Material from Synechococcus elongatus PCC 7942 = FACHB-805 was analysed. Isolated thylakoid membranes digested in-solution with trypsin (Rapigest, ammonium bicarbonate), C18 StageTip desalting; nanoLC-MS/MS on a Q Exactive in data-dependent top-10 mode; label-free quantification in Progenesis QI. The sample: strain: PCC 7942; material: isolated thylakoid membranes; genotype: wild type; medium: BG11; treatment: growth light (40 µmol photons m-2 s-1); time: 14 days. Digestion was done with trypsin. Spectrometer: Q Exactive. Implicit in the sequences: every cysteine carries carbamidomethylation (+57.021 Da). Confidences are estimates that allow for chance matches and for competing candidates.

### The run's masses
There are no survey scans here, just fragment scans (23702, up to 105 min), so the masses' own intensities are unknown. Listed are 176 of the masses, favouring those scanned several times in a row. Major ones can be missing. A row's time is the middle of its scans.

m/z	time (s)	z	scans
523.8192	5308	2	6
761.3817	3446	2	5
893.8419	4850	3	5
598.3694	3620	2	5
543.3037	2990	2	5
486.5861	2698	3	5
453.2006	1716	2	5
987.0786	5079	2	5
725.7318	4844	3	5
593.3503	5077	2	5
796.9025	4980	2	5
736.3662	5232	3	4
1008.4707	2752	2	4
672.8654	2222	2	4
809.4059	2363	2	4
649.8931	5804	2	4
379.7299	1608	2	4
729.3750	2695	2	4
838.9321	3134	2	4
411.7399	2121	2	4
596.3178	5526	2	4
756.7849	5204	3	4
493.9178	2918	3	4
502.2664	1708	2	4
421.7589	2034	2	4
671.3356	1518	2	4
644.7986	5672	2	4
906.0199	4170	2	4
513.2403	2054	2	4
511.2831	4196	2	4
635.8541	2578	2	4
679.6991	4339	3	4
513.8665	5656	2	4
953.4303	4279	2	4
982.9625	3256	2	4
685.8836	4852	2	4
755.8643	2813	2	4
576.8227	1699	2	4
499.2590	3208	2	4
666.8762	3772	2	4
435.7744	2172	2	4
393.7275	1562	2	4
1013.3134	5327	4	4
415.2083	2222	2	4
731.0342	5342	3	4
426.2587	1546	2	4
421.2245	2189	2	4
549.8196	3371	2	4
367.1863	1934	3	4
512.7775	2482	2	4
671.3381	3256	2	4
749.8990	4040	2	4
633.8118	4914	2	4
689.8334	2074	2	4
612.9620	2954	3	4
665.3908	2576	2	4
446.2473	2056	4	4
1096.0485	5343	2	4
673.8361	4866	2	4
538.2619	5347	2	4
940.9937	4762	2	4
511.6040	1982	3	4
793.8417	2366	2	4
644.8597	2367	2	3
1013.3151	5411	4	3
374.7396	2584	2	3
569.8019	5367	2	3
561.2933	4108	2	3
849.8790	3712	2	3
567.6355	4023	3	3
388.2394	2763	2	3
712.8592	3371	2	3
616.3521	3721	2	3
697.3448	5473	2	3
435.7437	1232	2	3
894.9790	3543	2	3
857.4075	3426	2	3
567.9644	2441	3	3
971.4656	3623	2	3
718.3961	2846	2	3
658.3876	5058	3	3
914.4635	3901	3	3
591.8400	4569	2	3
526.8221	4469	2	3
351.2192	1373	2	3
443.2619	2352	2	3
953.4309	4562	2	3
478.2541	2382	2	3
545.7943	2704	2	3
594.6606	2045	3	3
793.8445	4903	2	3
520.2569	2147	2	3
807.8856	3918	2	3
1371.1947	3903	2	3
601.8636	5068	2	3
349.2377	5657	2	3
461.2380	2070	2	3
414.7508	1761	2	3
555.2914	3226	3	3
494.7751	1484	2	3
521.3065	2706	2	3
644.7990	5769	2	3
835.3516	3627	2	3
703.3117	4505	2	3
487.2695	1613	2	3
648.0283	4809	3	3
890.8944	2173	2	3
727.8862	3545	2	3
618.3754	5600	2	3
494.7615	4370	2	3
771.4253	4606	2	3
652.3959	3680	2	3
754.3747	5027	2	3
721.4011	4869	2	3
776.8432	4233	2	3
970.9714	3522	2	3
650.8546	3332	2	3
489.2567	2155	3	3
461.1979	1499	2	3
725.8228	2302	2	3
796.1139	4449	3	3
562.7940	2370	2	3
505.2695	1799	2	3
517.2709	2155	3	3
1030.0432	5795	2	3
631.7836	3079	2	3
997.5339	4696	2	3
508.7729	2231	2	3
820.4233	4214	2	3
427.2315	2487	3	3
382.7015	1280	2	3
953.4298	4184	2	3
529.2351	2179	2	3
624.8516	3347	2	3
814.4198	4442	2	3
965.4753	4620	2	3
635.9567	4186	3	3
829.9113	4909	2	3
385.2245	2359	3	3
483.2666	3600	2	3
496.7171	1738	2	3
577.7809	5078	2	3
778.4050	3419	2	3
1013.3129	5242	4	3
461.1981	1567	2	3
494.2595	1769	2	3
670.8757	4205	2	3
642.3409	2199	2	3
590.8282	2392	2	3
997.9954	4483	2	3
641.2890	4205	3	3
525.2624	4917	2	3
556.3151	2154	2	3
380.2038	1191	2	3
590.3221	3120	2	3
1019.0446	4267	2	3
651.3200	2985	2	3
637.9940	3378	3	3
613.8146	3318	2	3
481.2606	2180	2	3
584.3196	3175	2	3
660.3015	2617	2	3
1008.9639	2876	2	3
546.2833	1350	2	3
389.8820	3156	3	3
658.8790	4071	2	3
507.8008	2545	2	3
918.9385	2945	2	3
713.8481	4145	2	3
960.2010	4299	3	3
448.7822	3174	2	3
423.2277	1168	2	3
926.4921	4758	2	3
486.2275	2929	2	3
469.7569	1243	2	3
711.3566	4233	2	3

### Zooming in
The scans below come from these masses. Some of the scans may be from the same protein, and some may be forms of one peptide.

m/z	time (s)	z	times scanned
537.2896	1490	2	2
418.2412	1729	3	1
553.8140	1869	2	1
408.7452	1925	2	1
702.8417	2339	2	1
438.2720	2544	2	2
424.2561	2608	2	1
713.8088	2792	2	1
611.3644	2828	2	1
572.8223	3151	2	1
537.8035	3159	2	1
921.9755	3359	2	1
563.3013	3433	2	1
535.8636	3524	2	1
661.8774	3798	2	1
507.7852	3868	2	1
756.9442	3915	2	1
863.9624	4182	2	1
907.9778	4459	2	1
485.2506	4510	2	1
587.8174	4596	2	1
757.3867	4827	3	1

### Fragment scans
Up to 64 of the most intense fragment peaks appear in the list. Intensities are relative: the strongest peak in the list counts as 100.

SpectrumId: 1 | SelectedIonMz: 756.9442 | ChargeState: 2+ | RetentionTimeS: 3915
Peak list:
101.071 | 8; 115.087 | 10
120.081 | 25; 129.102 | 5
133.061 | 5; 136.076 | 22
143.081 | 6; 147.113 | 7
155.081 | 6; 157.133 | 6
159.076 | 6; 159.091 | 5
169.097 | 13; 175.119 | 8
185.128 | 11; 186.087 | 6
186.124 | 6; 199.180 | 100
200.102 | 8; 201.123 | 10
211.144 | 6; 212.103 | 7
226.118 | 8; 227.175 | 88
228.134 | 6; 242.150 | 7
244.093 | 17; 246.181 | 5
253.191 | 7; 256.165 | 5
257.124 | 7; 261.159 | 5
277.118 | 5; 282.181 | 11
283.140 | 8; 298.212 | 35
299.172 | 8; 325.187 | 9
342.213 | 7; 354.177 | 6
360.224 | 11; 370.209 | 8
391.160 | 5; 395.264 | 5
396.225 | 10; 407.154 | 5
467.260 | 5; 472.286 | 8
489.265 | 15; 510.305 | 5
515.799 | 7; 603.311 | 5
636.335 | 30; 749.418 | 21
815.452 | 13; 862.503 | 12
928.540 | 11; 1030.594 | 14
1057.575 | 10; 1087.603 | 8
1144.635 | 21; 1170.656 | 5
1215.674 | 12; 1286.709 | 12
Fragment assignments: y1 +K (147.113), y2 +V (246.181), y3 +N (360.224), y4 +E (489.265), y5 +F (636.335), y6 +L (749.418), y7 +L (862.503), y9 +PA (1030.594), y9^2+ (515.799), y11 +GG (1144.635), y12 +A (1215.674), y13 +A (1286.709), b2 +LL (227.175), b3 +A (298.212), y1-18 (129.102), y3-18 (342.213), a2 (199.180), int AA-28 (115.087), int AA (143.081), int GP (155.081), int LA-28 (157.133), int PA (169.097), int LA (185.128), int AGG (186.087), int AAG (200.102), int GGP (212.103), int GPA (226.118), int EN (244.093), int LAA (256.165), int AAGG (257.124), int LF (261.159), int FE (277.118), int PAL (282.181), int AGGP (283.140), int FEN (391.160), int PALL (395.264), imm(F) (120.081)
Proposed peptide: LLAAGGPALLFENVK
Assignment confidence: 0.99

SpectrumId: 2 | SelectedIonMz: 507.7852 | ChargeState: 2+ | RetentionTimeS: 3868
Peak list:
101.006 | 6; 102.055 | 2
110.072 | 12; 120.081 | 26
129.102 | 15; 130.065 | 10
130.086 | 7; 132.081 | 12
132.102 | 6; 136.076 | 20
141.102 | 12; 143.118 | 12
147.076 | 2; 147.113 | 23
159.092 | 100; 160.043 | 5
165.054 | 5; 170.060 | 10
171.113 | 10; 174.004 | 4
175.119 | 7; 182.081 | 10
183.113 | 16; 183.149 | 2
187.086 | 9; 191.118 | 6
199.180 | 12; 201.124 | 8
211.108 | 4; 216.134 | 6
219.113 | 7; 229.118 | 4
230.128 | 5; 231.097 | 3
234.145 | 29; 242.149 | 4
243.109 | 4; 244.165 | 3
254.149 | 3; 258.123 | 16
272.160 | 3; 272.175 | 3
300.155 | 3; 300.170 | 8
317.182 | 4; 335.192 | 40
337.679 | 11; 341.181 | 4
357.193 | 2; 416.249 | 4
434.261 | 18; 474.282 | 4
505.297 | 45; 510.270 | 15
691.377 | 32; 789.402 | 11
Fragment assignments: y1 +K (147.113), y2 +S (234.145), y3 +T (335.192), y4 +V (434.261), y5 +A (505.297), y6 +W (691.377), b2 +(pyro)-QV (211.108), b4 +IW (510.270), y1-18 (129.102), y1-17 (130.086), y2-18 (216.134), y3-18 (317.182), y4-18 (416.249), y6-17^2+ (337.679), a2 (183.113), int AV-28 (143.118), int AV (171.113), int VT (201.124), int WA-28 (230.128), int AVT-18 (254.149), int WA (258.123), int AVT (272.160), int IW-28 (272.175), int IW (300.170), int WAV (357.193), imm(W) (159.092)
Proposed peptide: (pyro)-QVIWAVTSK
Assignment confidence: 0.99

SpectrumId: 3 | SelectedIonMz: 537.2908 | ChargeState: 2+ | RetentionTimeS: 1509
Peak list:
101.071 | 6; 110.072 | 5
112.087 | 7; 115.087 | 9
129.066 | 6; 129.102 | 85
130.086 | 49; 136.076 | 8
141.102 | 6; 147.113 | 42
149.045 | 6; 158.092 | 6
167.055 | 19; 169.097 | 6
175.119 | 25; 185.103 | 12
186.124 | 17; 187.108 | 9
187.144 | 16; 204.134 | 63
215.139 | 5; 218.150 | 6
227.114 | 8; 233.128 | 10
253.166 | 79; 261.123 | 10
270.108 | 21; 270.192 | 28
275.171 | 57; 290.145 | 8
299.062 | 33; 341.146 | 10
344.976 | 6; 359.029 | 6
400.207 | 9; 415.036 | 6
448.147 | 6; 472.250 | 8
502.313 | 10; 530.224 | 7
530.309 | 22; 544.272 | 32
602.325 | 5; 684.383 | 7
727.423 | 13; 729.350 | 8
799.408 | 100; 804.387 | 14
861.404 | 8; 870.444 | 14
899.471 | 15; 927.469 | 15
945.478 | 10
Fragment assignments: y1 +K (147.113), y2 +G (204.134), y3 +A (275.171), y6 +PGD (544.272), y8 +PY (804.387), b2 +IR (270.192), b4 +PY (530.309), b6 +PG (684.383), b7 +D (799.408), b7^2+ (400.207), b8 +A (870.444), b9 +G (927.469), y1-18 (129.102), y1-17 (130.086), y2-18 (186.124), y2-17 (187.108), b2-17 (253.166), a4 (502.313), a9 (899.471), int AG-28 (101.071), int AG (129.066), int PY-28 (233.128), int PY (261.123), int PGD (270.108), int PGDA (341.146), int PYPGD (530.224), imm(R-17) (112.087), imm(Y) (136.076)
Proposed peptide: IRPYPGDAGK
Assignment confidence: 0.99

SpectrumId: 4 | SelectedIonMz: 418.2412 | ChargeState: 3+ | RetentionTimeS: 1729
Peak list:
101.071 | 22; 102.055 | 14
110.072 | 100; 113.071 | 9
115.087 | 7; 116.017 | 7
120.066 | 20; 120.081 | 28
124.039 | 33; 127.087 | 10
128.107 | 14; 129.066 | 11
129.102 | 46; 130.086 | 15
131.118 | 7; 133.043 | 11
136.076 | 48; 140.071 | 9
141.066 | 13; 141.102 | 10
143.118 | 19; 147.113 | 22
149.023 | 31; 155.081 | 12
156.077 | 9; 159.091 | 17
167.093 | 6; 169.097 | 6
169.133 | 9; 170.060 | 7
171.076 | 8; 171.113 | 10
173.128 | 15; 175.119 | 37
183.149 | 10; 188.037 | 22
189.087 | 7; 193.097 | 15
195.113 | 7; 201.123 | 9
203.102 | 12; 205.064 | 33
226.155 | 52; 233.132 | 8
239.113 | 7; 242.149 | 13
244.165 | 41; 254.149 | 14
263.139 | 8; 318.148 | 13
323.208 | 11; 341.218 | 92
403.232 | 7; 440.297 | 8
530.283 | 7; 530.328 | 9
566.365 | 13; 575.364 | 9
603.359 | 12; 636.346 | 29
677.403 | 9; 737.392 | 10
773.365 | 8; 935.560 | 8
Fragment assignments: y1 +K (147.113), y2 +P (244.165), y3 +P (341.218), y5 +PK (566.365), y8 +LQQ (935.560), b2 +LG (171.113), b3 +M(ox) (318.148), y1-18 (129.102), y1-17 (130.086), y2-18 (226.155), y3-18 (323.208), y6-17 (677.403), y7-17^2+ (403.232), b3-64 (254.149), a2 (143.118), imm(Q) (101.071)
Proposed peptide: LGM(ox)LQQPKPPK
Assignment confidence: 0.99

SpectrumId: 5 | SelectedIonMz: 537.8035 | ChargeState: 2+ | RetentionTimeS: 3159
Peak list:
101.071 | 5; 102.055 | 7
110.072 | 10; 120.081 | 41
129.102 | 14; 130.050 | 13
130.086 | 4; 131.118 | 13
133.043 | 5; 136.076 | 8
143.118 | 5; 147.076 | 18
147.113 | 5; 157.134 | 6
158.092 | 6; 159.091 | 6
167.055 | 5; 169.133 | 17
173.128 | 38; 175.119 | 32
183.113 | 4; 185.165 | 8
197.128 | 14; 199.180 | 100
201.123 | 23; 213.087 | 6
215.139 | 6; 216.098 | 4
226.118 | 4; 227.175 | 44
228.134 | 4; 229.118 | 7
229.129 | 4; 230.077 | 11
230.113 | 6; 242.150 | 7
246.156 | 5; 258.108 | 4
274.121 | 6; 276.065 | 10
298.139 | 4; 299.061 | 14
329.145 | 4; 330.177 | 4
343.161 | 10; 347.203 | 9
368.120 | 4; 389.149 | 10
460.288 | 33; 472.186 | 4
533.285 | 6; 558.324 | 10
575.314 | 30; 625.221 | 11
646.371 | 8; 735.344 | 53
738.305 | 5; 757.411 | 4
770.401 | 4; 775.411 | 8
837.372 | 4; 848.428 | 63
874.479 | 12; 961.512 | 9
Fragment assignments: y1 +R (175.119), y2 +A (246.156), y3 +T (347.203), y4 +L (460.288), y5 +D (575.314), y6 +C (735.344), y7 +L (848.428), y8 +L (961.512), b2 +LL (227.175), y1-17 (158.092), y2-17 (229.129), y3-17 (330.177), a2 (199.180), int LT-18 (197.128), int DL-28 (201.123), int LT (215.139), int DL (229.118), int LC (274.121), int CD (276.065), int LCD (389.149), imm(C(cam)) (133.043)
Proposed peptide: LLLCDLTAR
Assignment confidence: 0.99

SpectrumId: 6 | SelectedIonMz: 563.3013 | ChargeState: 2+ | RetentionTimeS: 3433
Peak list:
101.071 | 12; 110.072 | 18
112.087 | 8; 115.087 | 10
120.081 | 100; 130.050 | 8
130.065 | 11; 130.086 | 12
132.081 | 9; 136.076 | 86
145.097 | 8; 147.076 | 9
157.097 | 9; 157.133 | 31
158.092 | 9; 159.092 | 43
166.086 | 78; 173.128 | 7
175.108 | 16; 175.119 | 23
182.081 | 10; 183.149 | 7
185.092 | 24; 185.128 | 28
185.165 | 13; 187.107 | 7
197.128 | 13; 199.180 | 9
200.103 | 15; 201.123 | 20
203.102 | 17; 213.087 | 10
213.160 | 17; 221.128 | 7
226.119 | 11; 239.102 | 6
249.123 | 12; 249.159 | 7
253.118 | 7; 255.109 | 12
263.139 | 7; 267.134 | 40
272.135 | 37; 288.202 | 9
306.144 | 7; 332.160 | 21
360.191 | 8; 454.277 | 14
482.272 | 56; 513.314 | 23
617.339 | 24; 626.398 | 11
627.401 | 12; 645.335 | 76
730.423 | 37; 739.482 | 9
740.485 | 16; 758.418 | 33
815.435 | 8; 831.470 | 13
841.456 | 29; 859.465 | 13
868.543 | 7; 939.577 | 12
Fragment assignments: y1 +F (166.086), y2 +T (267.134), b2 +RD (272.135), b4 +PI (482.272), b5 +Y (645.335), b6 +L (758.418), b7 +T (859.465), y2-18 (249.123), b2-17 (255.109), b7-18 (841.456), a4 (454.277), a5 (617.339), a6 (730.423), a7 (831.470), int TT-28 (175.108), int DP-28 (185.092), int TT (203.102), int DP (213.087), imm(R-17) (112.087), imm(F) (120.081), imm(Y) (136.076)
Proposed peptide: RDPIYLTTF
Assignment confidence: 0.99

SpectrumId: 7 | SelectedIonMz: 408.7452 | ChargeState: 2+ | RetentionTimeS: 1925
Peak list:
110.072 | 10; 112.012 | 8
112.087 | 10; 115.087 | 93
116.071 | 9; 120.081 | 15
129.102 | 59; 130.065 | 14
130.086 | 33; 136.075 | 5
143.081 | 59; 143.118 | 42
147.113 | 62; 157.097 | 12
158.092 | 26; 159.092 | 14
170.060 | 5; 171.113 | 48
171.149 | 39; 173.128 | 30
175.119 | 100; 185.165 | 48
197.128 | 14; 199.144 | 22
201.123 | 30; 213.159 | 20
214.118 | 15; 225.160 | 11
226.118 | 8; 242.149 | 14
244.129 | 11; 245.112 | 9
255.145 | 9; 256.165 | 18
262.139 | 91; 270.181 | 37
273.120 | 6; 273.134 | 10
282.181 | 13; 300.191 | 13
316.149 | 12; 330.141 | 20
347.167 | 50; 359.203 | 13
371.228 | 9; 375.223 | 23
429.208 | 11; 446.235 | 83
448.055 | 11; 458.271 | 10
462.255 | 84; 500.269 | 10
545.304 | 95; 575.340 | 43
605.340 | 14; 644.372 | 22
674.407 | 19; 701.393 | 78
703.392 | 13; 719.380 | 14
Fragment assignments: y1 +K (147.113), y2 +D (262.139), y3 +I (375.223), y4 +S (462.255), y5 +I (575.340), y6 +V (674.407), b2 +AA (143.081), b3 +V (242.149), y1-18 (129.102), y1-17 (130.086), y2-18 (244.129), y2-17 (245.112), a2 (115.087), int VIS-18 (282.181), int VIS (300.191), int SID (316.149), int AVIS (371.228)
Proposed peptide: AAVISIDK
Assignment confidence: 0.99

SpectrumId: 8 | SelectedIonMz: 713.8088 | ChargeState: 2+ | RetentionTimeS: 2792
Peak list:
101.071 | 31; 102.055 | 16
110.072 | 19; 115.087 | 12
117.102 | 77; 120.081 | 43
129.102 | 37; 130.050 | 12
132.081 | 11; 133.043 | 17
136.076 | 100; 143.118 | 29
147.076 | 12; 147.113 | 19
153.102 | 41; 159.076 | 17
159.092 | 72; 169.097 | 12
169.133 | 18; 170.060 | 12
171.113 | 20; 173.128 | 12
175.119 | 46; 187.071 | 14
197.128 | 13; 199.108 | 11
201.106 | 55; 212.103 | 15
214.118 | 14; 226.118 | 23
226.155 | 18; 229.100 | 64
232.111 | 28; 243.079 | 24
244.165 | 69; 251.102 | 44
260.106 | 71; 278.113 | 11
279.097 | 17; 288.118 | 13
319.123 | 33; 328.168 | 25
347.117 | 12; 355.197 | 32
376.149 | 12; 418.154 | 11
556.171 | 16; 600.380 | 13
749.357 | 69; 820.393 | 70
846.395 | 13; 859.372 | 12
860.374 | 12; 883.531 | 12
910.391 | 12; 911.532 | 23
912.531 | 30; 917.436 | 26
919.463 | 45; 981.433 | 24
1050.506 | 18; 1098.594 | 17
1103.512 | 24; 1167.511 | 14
Fragment assignments: y1 +K (147.113), y2 +P (244.165), y7 (910.391), y8 +A (981.433), y9 +W (1167.511), b2 +VC (260.106), y1-18 (129.102), y2-18 (226.155), y3-18 (355.197), y7-64 (846.395), y8-64 (917.436), y9-64 (1103.512), a2 (232.111), int CWA (418.154), imm(E) (102.055), imm(F) (120.081), imm(C(cam)) (133.043), imm(W) (159.092)
Proposed peptide: VCWAM(ox)NFEEPK
Assignment confidence: 0.75

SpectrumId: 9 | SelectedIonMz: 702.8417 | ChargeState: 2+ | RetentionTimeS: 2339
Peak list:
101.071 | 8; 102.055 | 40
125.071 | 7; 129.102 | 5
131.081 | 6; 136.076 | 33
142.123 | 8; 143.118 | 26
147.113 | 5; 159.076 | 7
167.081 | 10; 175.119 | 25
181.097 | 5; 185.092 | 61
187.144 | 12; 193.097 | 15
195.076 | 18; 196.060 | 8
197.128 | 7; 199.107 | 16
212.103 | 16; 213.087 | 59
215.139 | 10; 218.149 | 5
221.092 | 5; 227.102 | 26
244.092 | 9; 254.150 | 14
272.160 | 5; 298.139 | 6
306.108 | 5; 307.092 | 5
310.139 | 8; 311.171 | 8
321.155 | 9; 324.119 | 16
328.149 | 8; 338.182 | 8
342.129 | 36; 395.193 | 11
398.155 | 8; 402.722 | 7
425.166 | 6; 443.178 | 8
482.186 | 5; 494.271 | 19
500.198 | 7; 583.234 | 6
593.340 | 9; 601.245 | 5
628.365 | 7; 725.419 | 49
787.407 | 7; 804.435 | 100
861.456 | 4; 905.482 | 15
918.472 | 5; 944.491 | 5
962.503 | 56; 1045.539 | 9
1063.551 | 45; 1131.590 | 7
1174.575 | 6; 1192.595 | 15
Fragment assignments: y1 +R (175.119), y2 +Y (338.182), y4 +GV (494.271), y5 +V (593.340), y7 +PN (804.435), y7^2+ (402.722), y8 +T (905.482), y9 +G (962.503), y10 +T (1063.551), y11 +E (1192.595), b2 +DP (213.087), b3 +E (342.129), b4 +T (443.178), b5 +G (500.198), b6 +T (601.245), y2-17 (321.155), y7-17 (787.407), y9-18 (944.491), y10-18 (1045.539), y11-18 (1174.575), b2-18 (195.076), b3-18 (324.119), b4-18 (425.166), b5-18 (482.186), b6-18 (583.234), a2 (185.092), int TG-28 (131.081), int TG (159.076), int TP-18 (181.097), int TP (199.107), int PN (212.103), int PE (227.102), int PET-18 (310.139), int PNV (311.171), int PET (328.149), imm(E) (102.055), imm(Y) (136.076)
Proposed peptide: DPETGTPNVGVYR
Assignment confidence: 0.99

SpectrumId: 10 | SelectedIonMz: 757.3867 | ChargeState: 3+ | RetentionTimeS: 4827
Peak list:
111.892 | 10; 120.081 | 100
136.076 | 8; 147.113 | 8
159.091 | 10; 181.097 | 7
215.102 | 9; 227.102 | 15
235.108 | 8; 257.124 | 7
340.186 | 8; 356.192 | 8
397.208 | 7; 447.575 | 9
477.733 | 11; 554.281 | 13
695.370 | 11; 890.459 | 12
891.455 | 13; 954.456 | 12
Fragment assignments: y1 +K (147.113), y3 +SY (397.208), y8 (954.456), y8^2+ (477.733), b2 +QQ (257.124), b3 +V (356.192), b6 +PEI (695.370), y8-64 (890.459), b8-18 (891.455), int VD (215.102), int PE (227.102), int PEI (340.186), int PEIVD (554.281), imm(F) (120.081), imm(Y) (136.076)
Proposed peptide: QQVPEIVDFFLPM(ox)EALSYK
Assignment confidence: 0.85

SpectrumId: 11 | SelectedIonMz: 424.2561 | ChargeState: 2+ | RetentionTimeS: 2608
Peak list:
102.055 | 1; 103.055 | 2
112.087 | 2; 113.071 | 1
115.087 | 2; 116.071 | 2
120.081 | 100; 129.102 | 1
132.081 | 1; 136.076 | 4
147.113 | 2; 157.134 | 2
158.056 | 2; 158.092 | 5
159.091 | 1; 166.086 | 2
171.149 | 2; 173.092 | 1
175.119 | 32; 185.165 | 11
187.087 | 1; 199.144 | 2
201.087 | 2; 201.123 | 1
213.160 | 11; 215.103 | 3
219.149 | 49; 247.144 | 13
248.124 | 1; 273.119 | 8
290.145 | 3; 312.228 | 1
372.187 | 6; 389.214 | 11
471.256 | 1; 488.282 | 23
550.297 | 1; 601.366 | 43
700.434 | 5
Fragment assignments: y1 +R (175.119), y2 +D (290.145), y3 +V (389.214), y4 +V (488.282), y5 +I (601.366), y6 +V (700.434), b2 +FV (247.144), y1-17 (158.092), y2-17 (273.119), y3-17 (372.187), y4-17 (471.256), a2 (219.149), int VV-28 (171.149), int VI-28 (185.165), int VV (199.144), int VI (213.160), int VD (215.103), int VIV (312.228), imm(R-17) (112.087), imm(F) (120.081)
Proposed peptide: FVIVVDR
Assignment confidence: 0.99

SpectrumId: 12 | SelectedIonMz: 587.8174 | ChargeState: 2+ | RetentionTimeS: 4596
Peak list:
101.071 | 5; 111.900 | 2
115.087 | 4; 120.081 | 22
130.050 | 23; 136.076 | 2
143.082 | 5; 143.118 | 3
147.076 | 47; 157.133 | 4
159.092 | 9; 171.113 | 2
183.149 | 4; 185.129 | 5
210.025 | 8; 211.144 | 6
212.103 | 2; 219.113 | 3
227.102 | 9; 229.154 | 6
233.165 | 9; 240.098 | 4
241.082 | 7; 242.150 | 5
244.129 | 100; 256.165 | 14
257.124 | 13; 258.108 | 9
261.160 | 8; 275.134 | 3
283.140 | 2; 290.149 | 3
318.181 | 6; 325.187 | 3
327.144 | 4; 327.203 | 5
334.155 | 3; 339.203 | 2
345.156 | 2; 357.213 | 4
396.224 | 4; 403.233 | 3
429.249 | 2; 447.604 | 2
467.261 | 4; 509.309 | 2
Fragment assignments: y1 +Q (147.076), y2 +P (244.129), y3 +L (357.213), b2 +AA (143.082), b3 +L (256.165), b4 +A (327.203), y1-17 (130.050), y2-17 (227.102), y3-18 (339.203), a2 (115.087), int AL-28 (157.133), int LP-28 (183.149), int AL (185.129), int LP (211.144), int AF (219.113), int WSA-18 (327.144), int FW (334.155), int WSA (345.156), int ALAF (403.233), imm(Q) (101.071), imm(F) (120.081), imm(W) (159.092)
Proposed peptide: AALAFWSALPQ
Assignment confidence: 0.99

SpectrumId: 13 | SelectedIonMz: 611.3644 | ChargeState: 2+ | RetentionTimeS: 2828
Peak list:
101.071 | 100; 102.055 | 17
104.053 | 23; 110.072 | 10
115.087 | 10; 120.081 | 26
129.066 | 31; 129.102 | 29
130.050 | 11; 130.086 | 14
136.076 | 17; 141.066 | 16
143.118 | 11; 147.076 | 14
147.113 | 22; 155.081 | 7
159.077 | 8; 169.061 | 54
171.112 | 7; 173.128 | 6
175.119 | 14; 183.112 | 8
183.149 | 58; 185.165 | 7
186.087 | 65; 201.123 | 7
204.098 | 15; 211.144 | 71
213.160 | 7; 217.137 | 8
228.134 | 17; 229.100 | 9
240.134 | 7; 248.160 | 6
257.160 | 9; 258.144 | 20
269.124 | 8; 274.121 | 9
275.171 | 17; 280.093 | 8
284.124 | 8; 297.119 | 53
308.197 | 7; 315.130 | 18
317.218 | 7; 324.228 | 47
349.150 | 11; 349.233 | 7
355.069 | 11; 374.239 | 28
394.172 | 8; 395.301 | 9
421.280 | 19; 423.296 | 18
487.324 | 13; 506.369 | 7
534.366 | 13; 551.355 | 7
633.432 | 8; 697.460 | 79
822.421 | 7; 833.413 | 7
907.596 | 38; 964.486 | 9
Fragment assignments: y1 +K (147.113), y2 +Q (275.171), y3 +V (374.239), y4 +I (487.324), y6 +PL (697.460), y6^2+ (349.233), y8 +PL (907.596), b3 +EGQ (315.130), y1-18 (129.102), y1-17 (130.086), y2-18 (257.160), y2-17 (258.144), b2-18 (169.061), b3-18 (297.119), b4-18 (394.172), a1 (102.055), a2 (159.077), int PLP (308.197), int LPL (324.228), int PLPL (421.280), int PLIV (423.296), int PLPLI (534.366), int PLIVQ (551.355), int PLPLIV (633.432), imm(Q) (101.071)
Proposed peptide: EGQPLPLIVQK
Assignment confidence: 0.99

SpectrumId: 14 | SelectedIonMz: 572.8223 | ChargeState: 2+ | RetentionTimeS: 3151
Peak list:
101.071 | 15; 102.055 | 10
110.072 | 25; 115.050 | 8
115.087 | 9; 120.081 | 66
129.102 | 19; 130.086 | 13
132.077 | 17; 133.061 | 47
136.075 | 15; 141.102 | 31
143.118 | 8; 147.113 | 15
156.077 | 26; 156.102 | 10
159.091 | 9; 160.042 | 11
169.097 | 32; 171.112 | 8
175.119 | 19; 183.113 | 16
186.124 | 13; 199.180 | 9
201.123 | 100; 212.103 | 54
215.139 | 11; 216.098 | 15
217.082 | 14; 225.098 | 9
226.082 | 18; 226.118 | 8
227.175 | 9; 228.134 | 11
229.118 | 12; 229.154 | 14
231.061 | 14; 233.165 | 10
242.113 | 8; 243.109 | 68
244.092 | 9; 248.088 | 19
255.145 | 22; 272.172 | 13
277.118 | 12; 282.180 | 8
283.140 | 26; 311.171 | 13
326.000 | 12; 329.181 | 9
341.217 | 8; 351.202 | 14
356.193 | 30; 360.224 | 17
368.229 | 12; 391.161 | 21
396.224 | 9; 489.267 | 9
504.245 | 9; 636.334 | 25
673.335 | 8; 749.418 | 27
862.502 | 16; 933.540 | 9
Relative to scan 1, the neutral mass is about 368.24 Da lighter. The peaks in common include scan 1's y1, y3, y4, y5, y6 and y7.
Fragment assignments: y1 +K (147.113), y3 +NV (360.224), y4 +E (489.267), y5 +F (636.334), y6 +L (749.418), y7 +L (862.502), y8 +A (933.540), b2 +GG (115.050), b3 +P (212.103), b4 +A (283.140), b5 +L (396.224), y1-18 (129.102), y1-17 (130.086), y2-17 (229.154), a4 (255.145), a5 (368.229), int GPA (226.118), int PAL (282.180), int FEN (391.161), int LFEN (504.245), imm(E) (102.055), imm(F) (120.081)
Proposed peptide: GGPALLFENVK
Assignment confidence: 0.99

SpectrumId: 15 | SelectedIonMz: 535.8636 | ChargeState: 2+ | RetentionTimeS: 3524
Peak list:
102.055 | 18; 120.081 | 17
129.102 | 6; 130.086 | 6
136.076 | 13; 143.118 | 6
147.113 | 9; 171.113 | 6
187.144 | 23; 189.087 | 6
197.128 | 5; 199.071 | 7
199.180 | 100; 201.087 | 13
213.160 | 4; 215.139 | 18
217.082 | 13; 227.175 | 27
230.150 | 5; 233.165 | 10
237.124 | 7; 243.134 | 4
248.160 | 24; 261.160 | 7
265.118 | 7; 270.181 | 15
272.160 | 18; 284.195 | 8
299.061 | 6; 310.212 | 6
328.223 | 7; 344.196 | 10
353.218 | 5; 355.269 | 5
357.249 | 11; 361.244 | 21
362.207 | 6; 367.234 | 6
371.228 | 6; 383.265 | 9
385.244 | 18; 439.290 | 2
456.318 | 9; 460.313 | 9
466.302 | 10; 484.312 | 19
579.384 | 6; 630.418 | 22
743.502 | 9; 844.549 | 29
Fragment assignments: y1 +K (147.113), y2 +T (248.160), y3 +I (361.244), y4 +V (460.313), y6 +GL (630.418), y7 +L (743.502), y8 +T (844.549), b2 +II (227.175), b3 +T (328.223), y1-18 (129.102), y1-17 (130.086), y2-18 (230.150), b3-18 (310.212), a2 (199.180), int LG-28 (143.118), int LG (171.113), int IT-28 (187.144), int IT-18 (197.128), int LV (213.160), int IT (215.139), int GLV (270.181), int TLG (272.160), int LGL (284.195), int LGLV (383.265), int ITLG (385.244)
Proposed peptide: IITLGLVITK
Assignment confidence: 0.99

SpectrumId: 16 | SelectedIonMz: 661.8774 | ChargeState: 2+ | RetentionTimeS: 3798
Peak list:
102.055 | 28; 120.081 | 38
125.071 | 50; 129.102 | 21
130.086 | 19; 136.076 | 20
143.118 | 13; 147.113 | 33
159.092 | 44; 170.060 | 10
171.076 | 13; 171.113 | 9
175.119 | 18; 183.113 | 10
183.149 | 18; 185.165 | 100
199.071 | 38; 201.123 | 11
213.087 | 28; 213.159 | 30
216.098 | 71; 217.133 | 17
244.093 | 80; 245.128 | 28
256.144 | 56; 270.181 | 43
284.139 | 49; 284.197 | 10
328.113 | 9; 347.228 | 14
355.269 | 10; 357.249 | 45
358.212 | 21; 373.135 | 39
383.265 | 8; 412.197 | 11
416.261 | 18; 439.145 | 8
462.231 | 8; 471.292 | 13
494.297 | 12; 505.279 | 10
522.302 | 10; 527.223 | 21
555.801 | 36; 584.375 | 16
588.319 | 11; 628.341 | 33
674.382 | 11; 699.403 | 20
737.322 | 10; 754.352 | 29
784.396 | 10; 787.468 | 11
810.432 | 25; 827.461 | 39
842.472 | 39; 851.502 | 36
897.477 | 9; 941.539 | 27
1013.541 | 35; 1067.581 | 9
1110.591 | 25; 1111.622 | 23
Fragment assignments: y1 +K (147.113), y3 +PL (357.249), y4 +N (471.292), y5 +L (584.375), y6 +D (699.403), y7 +Q (827.461), y8 +W (1013.541), y9 +P (1110.591), y9^2+ (555.801), b2 +IV (213.159), y1-18 (129.102), y1-17 (130.086), y7-17 (810.432), a2 (185.165), int PWQ (412.197), int PWQD (527.223), int PWQDLN (754.352), imm(W) (159.092)
Proposed peptide: IVPWQDLNPLK
Assignment confidence: 0.99

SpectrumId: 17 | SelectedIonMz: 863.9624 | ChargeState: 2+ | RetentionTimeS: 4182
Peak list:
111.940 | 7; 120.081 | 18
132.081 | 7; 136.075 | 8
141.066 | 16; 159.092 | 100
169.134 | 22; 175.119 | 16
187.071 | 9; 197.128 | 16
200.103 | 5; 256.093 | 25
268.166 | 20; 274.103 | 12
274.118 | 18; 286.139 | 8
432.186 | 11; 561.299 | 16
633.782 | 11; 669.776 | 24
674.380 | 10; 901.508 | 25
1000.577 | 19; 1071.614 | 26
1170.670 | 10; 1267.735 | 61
Fragment assignments: y1 +R (175.119), y5 (561.299), y6 +L (674.380), y8 +NL (901.508), y9 +V (1000.577), y10 +A (1071.614), y12 +PV (1267.735), b3 +GTD (274.103), b2-18 (141.066), b3-18 (256.093), int PV-28 (169.134), int PV (197.128), int PVA (268.166), imm(W) (159.092)
Proposed peptide: GTDWPVAVNLLGTVER
Assignment confidence: 0.99

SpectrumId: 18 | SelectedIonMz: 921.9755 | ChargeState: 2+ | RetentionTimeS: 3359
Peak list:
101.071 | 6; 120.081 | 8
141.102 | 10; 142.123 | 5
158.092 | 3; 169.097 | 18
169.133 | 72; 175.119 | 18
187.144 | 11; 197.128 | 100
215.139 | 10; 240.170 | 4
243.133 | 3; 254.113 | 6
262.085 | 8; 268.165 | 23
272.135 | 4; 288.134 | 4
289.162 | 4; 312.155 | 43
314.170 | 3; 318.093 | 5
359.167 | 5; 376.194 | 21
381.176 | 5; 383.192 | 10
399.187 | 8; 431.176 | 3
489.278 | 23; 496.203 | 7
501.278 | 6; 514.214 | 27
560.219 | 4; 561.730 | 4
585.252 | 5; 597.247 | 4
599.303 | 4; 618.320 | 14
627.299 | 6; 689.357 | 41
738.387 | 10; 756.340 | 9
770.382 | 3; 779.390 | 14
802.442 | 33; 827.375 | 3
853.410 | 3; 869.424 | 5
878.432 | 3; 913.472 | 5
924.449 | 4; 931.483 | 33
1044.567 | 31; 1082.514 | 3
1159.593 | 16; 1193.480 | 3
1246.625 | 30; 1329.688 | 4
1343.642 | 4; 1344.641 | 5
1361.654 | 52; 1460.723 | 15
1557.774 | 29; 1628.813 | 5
Fragment assignments: y1 +R (175.119), y2 +N (289.162), y3 +S (376.194), y4 +I (489.278), y5 +E (618.320), y6 +A (689.357), y7 +I (802.442), y8 +E (931.483), y9 +L (1044.567), y10 +D (1159.593), y11 +S (1246.625), y12 +D (1361.654), y13 +V (1460.723), y14 +P (1557.774), y14^2+ (779.390), y15 +A (1628.813), b2 +IT (215.139), y1-17 (158.092), y2-17 (272.135), y3-17 (359.167), y12-18 (1343.642), y14-18^2+ (770.382), b2-18 (197.128), b3-18 (268.165), a2 (187.144), int AP-28 (141.102), int AP (169.097), int LE (243.133), int PVD (312.155), int EIA (314.170), int DSD (318.093), int APVD (383.192), int PVDS (399.187), int DSDL (431.176), int PVDSD (514.214), int PVDSDL (627.299), y12-18 isotope (1344.641)
Proposed peptide: ITAPVDSDLEIAEISNR
Assignment confidence: 0.99

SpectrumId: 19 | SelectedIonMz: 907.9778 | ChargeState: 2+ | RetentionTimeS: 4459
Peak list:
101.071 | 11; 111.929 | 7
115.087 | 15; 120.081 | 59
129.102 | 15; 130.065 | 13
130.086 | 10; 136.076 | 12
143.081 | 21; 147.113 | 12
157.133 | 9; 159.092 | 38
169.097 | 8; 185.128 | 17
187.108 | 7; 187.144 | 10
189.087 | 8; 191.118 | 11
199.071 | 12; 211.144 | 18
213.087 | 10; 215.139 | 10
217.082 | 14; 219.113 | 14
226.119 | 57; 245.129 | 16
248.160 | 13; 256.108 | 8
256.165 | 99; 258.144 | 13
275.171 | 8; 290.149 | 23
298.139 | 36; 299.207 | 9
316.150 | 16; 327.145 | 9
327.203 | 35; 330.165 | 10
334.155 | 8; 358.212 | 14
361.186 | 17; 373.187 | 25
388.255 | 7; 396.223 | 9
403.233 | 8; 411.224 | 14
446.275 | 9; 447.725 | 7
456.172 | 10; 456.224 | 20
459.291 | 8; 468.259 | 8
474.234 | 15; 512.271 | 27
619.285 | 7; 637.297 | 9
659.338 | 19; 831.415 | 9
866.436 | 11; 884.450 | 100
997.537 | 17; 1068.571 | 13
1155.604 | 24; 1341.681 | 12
Against scan 12, this peptide measures about 640.32 Da heavier. The peaks in common include that scan's b2, b3 and b4. Moved by the same mass: scan 12's y2 to 884.450 (y7 here), y3 to 997.537 (y8 here).
Fragment assignments: y1 +K (147.113), y2 +T (248.160), y3 +Y (411.224), y4 +T (512.271), y5 +F (659.338), y7 +PQ (884.450), y8 +L (997.537), y9 +A (1068.571), y10 +S (1155.604), y11 +W (1341.681), b2 +AA (143.081), b3 +L (256.165), b4 +A (327.203), y1-18 (129.102), y1-17 (130.086), y7-18 (866.436), a2 (115.087), a4 (299.207), int AL-28 (157.133), int AL (185.128), int AF-28 (191.118), int LP (211.144), int AF (219.113), int PQ (226.119), int FW (334.155), int PQF (373.187), int ALAF (403.233), int PQFT (474.234), int PQFTY (637.297), imm(Q) (101.071), imm(F) (120.081), imm(Y) (136.076), imm(W) (159.092)
Proposed peptide: AALAFWSALPQFTYTK
Assignment confidence: 0.99

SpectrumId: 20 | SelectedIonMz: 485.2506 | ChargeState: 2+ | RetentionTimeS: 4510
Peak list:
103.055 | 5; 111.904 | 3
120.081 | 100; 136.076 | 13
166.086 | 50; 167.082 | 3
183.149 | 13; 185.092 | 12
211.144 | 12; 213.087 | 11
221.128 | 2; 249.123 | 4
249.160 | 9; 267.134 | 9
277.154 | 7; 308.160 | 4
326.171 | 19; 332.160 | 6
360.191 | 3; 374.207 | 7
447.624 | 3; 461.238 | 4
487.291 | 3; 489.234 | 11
Relative to scan 6, this peptide measures about 156.10 Da lighter. Shared peaks include scan 6's y1 and y2. Shifted by that mass: that scan's b4 to 326.171 (b3 here), b5 to 489.234 (b4 here).
Fragment assignments: y1 +F (166.086), y2 +T (267.134), b2 +DP (213.087), b3 +I (326.171), b4 +Y (489.234), y2-18 (249.123), b3-18 (308.160), a2 (185.092), a4 (461.238), int PI-28 (183.149), int PI (211.144), int IY-28 (249.160), int IY (277.154), int PIY (374.207), int PIYL (487.291), imm(F) (120.081), imm(Y) (136.076)
Proposed peptide: DPIYLTTF
Assignment confidence: 0.99

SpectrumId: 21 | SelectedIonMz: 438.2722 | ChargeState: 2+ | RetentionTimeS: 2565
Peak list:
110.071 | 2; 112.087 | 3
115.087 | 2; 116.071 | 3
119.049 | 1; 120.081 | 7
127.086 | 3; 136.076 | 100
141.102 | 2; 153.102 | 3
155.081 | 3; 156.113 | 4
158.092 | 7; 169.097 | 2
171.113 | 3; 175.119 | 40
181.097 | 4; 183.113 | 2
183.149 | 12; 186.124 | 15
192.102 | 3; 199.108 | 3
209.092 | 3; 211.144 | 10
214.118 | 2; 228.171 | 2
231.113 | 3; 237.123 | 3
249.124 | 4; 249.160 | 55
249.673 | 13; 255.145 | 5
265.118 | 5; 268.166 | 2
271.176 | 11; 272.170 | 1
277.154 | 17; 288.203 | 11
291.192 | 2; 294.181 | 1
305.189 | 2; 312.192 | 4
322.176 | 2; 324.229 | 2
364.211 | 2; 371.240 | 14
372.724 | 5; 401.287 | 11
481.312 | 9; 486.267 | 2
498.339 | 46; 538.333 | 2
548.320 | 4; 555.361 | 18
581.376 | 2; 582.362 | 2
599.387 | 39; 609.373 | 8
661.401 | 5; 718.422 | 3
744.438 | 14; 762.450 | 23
Fragment assignments: y1 +R (175.119), y2 +L (288.203), y3 +I (401.287), y4 +P (498.339), y4^2+ (249.673), y5 +T (599.387), y6 +Y (762.450), b2 +IY (277.154), y1-17 (158.092), y2-17 (271.176), y4-17 (481.312), y5-18 (581.376), y5-17 (582.362), y5-18^2+ (291.192), y6-18 (744.438), y6-18^2+ (372.724), a2 (249.160), int TP-28 (171.113), int TP-18 (181.097), int PI-28 (183.149), int TP (199.108), int PI (211.144), int YT-28 (237.123), int YT (265.118), int TPI-18 (294.181), int TPI (312.192), int PIL (324.229), imm(R-17) (112.087), imm(Y) (136.076)
Proposed peptide: IYTPILR
Assignment confidence: 0.99

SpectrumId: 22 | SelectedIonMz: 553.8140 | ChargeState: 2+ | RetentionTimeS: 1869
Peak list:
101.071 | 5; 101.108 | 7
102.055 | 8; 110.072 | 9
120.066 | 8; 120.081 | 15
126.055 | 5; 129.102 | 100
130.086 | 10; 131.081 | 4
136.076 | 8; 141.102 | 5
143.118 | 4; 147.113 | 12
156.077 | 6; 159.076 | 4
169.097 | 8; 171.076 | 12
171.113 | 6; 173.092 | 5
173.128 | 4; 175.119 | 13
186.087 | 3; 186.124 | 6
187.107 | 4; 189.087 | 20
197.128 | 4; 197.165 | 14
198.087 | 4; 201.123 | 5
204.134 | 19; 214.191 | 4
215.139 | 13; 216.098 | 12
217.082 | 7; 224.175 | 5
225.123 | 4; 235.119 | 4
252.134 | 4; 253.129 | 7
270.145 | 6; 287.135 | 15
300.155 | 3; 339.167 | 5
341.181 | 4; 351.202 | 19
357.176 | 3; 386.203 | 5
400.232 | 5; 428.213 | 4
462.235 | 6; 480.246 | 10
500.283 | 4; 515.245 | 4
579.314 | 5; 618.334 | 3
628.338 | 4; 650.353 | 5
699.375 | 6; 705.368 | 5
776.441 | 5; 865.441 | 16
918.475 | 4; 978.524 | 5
Fragment assignments: y1 +K (147.113), y2 +G (204.134), y3 +F (351.202), y4 +E (480.246), y5 +V (579.314), y6 +A (650.353), y8 +SQ (865.441), y9 +I (978.524), y1-18 (129.102), y1-17 (130.086), y2-18 (186.124), y2-17 (187.107), y4-18 (462.235), b2-18 (224.175), a1 (101.108), a2 (214.191), int SQA (287.135), int AVE (300.155), int SQAV (386.203), int QAVE (428.213), imm(Q) (101.071), imm(E) (102.055), imm(F) (120.081)
Proposed peptide: KISQAVEFGK
Assignment confidence: 0.99

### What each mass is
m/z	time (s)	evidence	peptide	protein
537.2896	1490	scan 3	IRPYPGDAGK	3-octaprenyl-4hydroxybenzoate decarboxylase (Q31K01)
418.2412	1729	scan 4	LGM(ox)LQQPKPPK	3-octaprenyl-4hydroxybenzoate decarboxylase (Q31K01)
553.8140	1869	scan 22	KISQAVEFGK	3-octaprenyl-4hydroxybenzoate decarboxylase (Q31K01)
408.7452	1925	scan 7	AAVISIDK	3-octaprenyl-4hydroxybenzoate decarboxylase (Q31K01)
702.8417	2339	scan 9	DPETGTPNVGVYR	3-octaprenyl-4hydroxybenzoate decarboxylase (Q31K01)
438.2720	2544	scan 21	IYTPILR	3-octaprenyl-4hydroxybenzoate decarboxylase (Q31K01)
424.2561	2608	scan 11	FVIVVDR	3-octaprenyl-4hydroxybenzoate decarboxylase (Q31K01)
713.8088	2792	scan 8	VCWAM(ox)NFEEPK (uncertain)	3-octaprenyl-4hydroxybenzoate decarboxylase (Q31K01), if the peptide is right
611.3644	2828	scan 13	EGQPLPLIVQK	argS
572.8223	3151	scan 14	GGPALLFENVK	3-octaprenyl-4hydroxybenzoate decarboxylase (Q31K01)
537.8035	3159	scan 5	LLLCDLTAR	argS
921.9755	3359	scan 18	ITAPVDSDLEIAEISNR	3-octaprenyl-4hydroxybenzoate decarboxylase (Q31K01)
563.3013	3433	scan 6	RDPIYLTTF	3-octaprenyl-4hydroxybenzoate decarboxylase (Q31K01)
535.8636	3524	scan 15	IITLGLVITK	3-octaprenyl-4hydroxybenzoate decarboxylase (Q31K01)
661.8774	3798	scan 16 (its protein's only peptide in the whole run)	IVPWQDLNPLK	Multidrug-efflux transporter quinolene resistance protein NorA (Q31LK7) (rests on one peptide)
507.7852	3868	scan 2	(pyro)-QVIWAVTSK	3-octaprenyl-4hydroxybenzoate decarboxylase (Q31K01)
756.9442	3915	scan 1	LLAAGGPALLFENVK	3-octaprenyl-4hydroxybenzoate decarboxylase (Q31K01)
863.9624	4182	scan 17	GTDWPVAVNLLGTVER	3-octaprenyl-4hydroxybenzoate decarboxylase (Q31K01)
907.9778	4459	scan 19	AALAFWSALPQFTYTK	3-octaprenyl-4hydroxybenzoate decarboxylase (Q31K01)
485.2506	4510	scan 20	DPIYLTTF	3-octaprenyl-4hydroxybenzoate decarboxylase (Q31K01)
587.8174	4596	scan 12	AALAFWSALPQ	3-octaprenyl-4hydroxybenzoate decarboxylase (Q31K01)
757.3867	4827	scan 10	QQVPEIVDFFLPM(ox)EALSYK	3-octaprenyl-4hydroxybenzoate decarboxylase (Q31K01)

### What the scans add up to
- Scans 1, 2, 3, 4, 6, 7, 9, 10, 11, 12, 14, 15, 17, 18, 19, 20, 21 and 22: 18 peptides of 3-octaprenyl-4hydroxybenzoate decarboxylase (Synpcc7942_2588, Q31K01). These scans cover residues 21-68, 88-108, 144-176, 307-315, 333-366, 375-397 and 406-414 of its 506 residues. Scan 8 may belong here too.
- Scans 5 and 13: 2 peptides of Arginine--tRNA ligase (argS, Q8KPU9). These scans cover residues 300-310 and 559-567 of its 584 residues.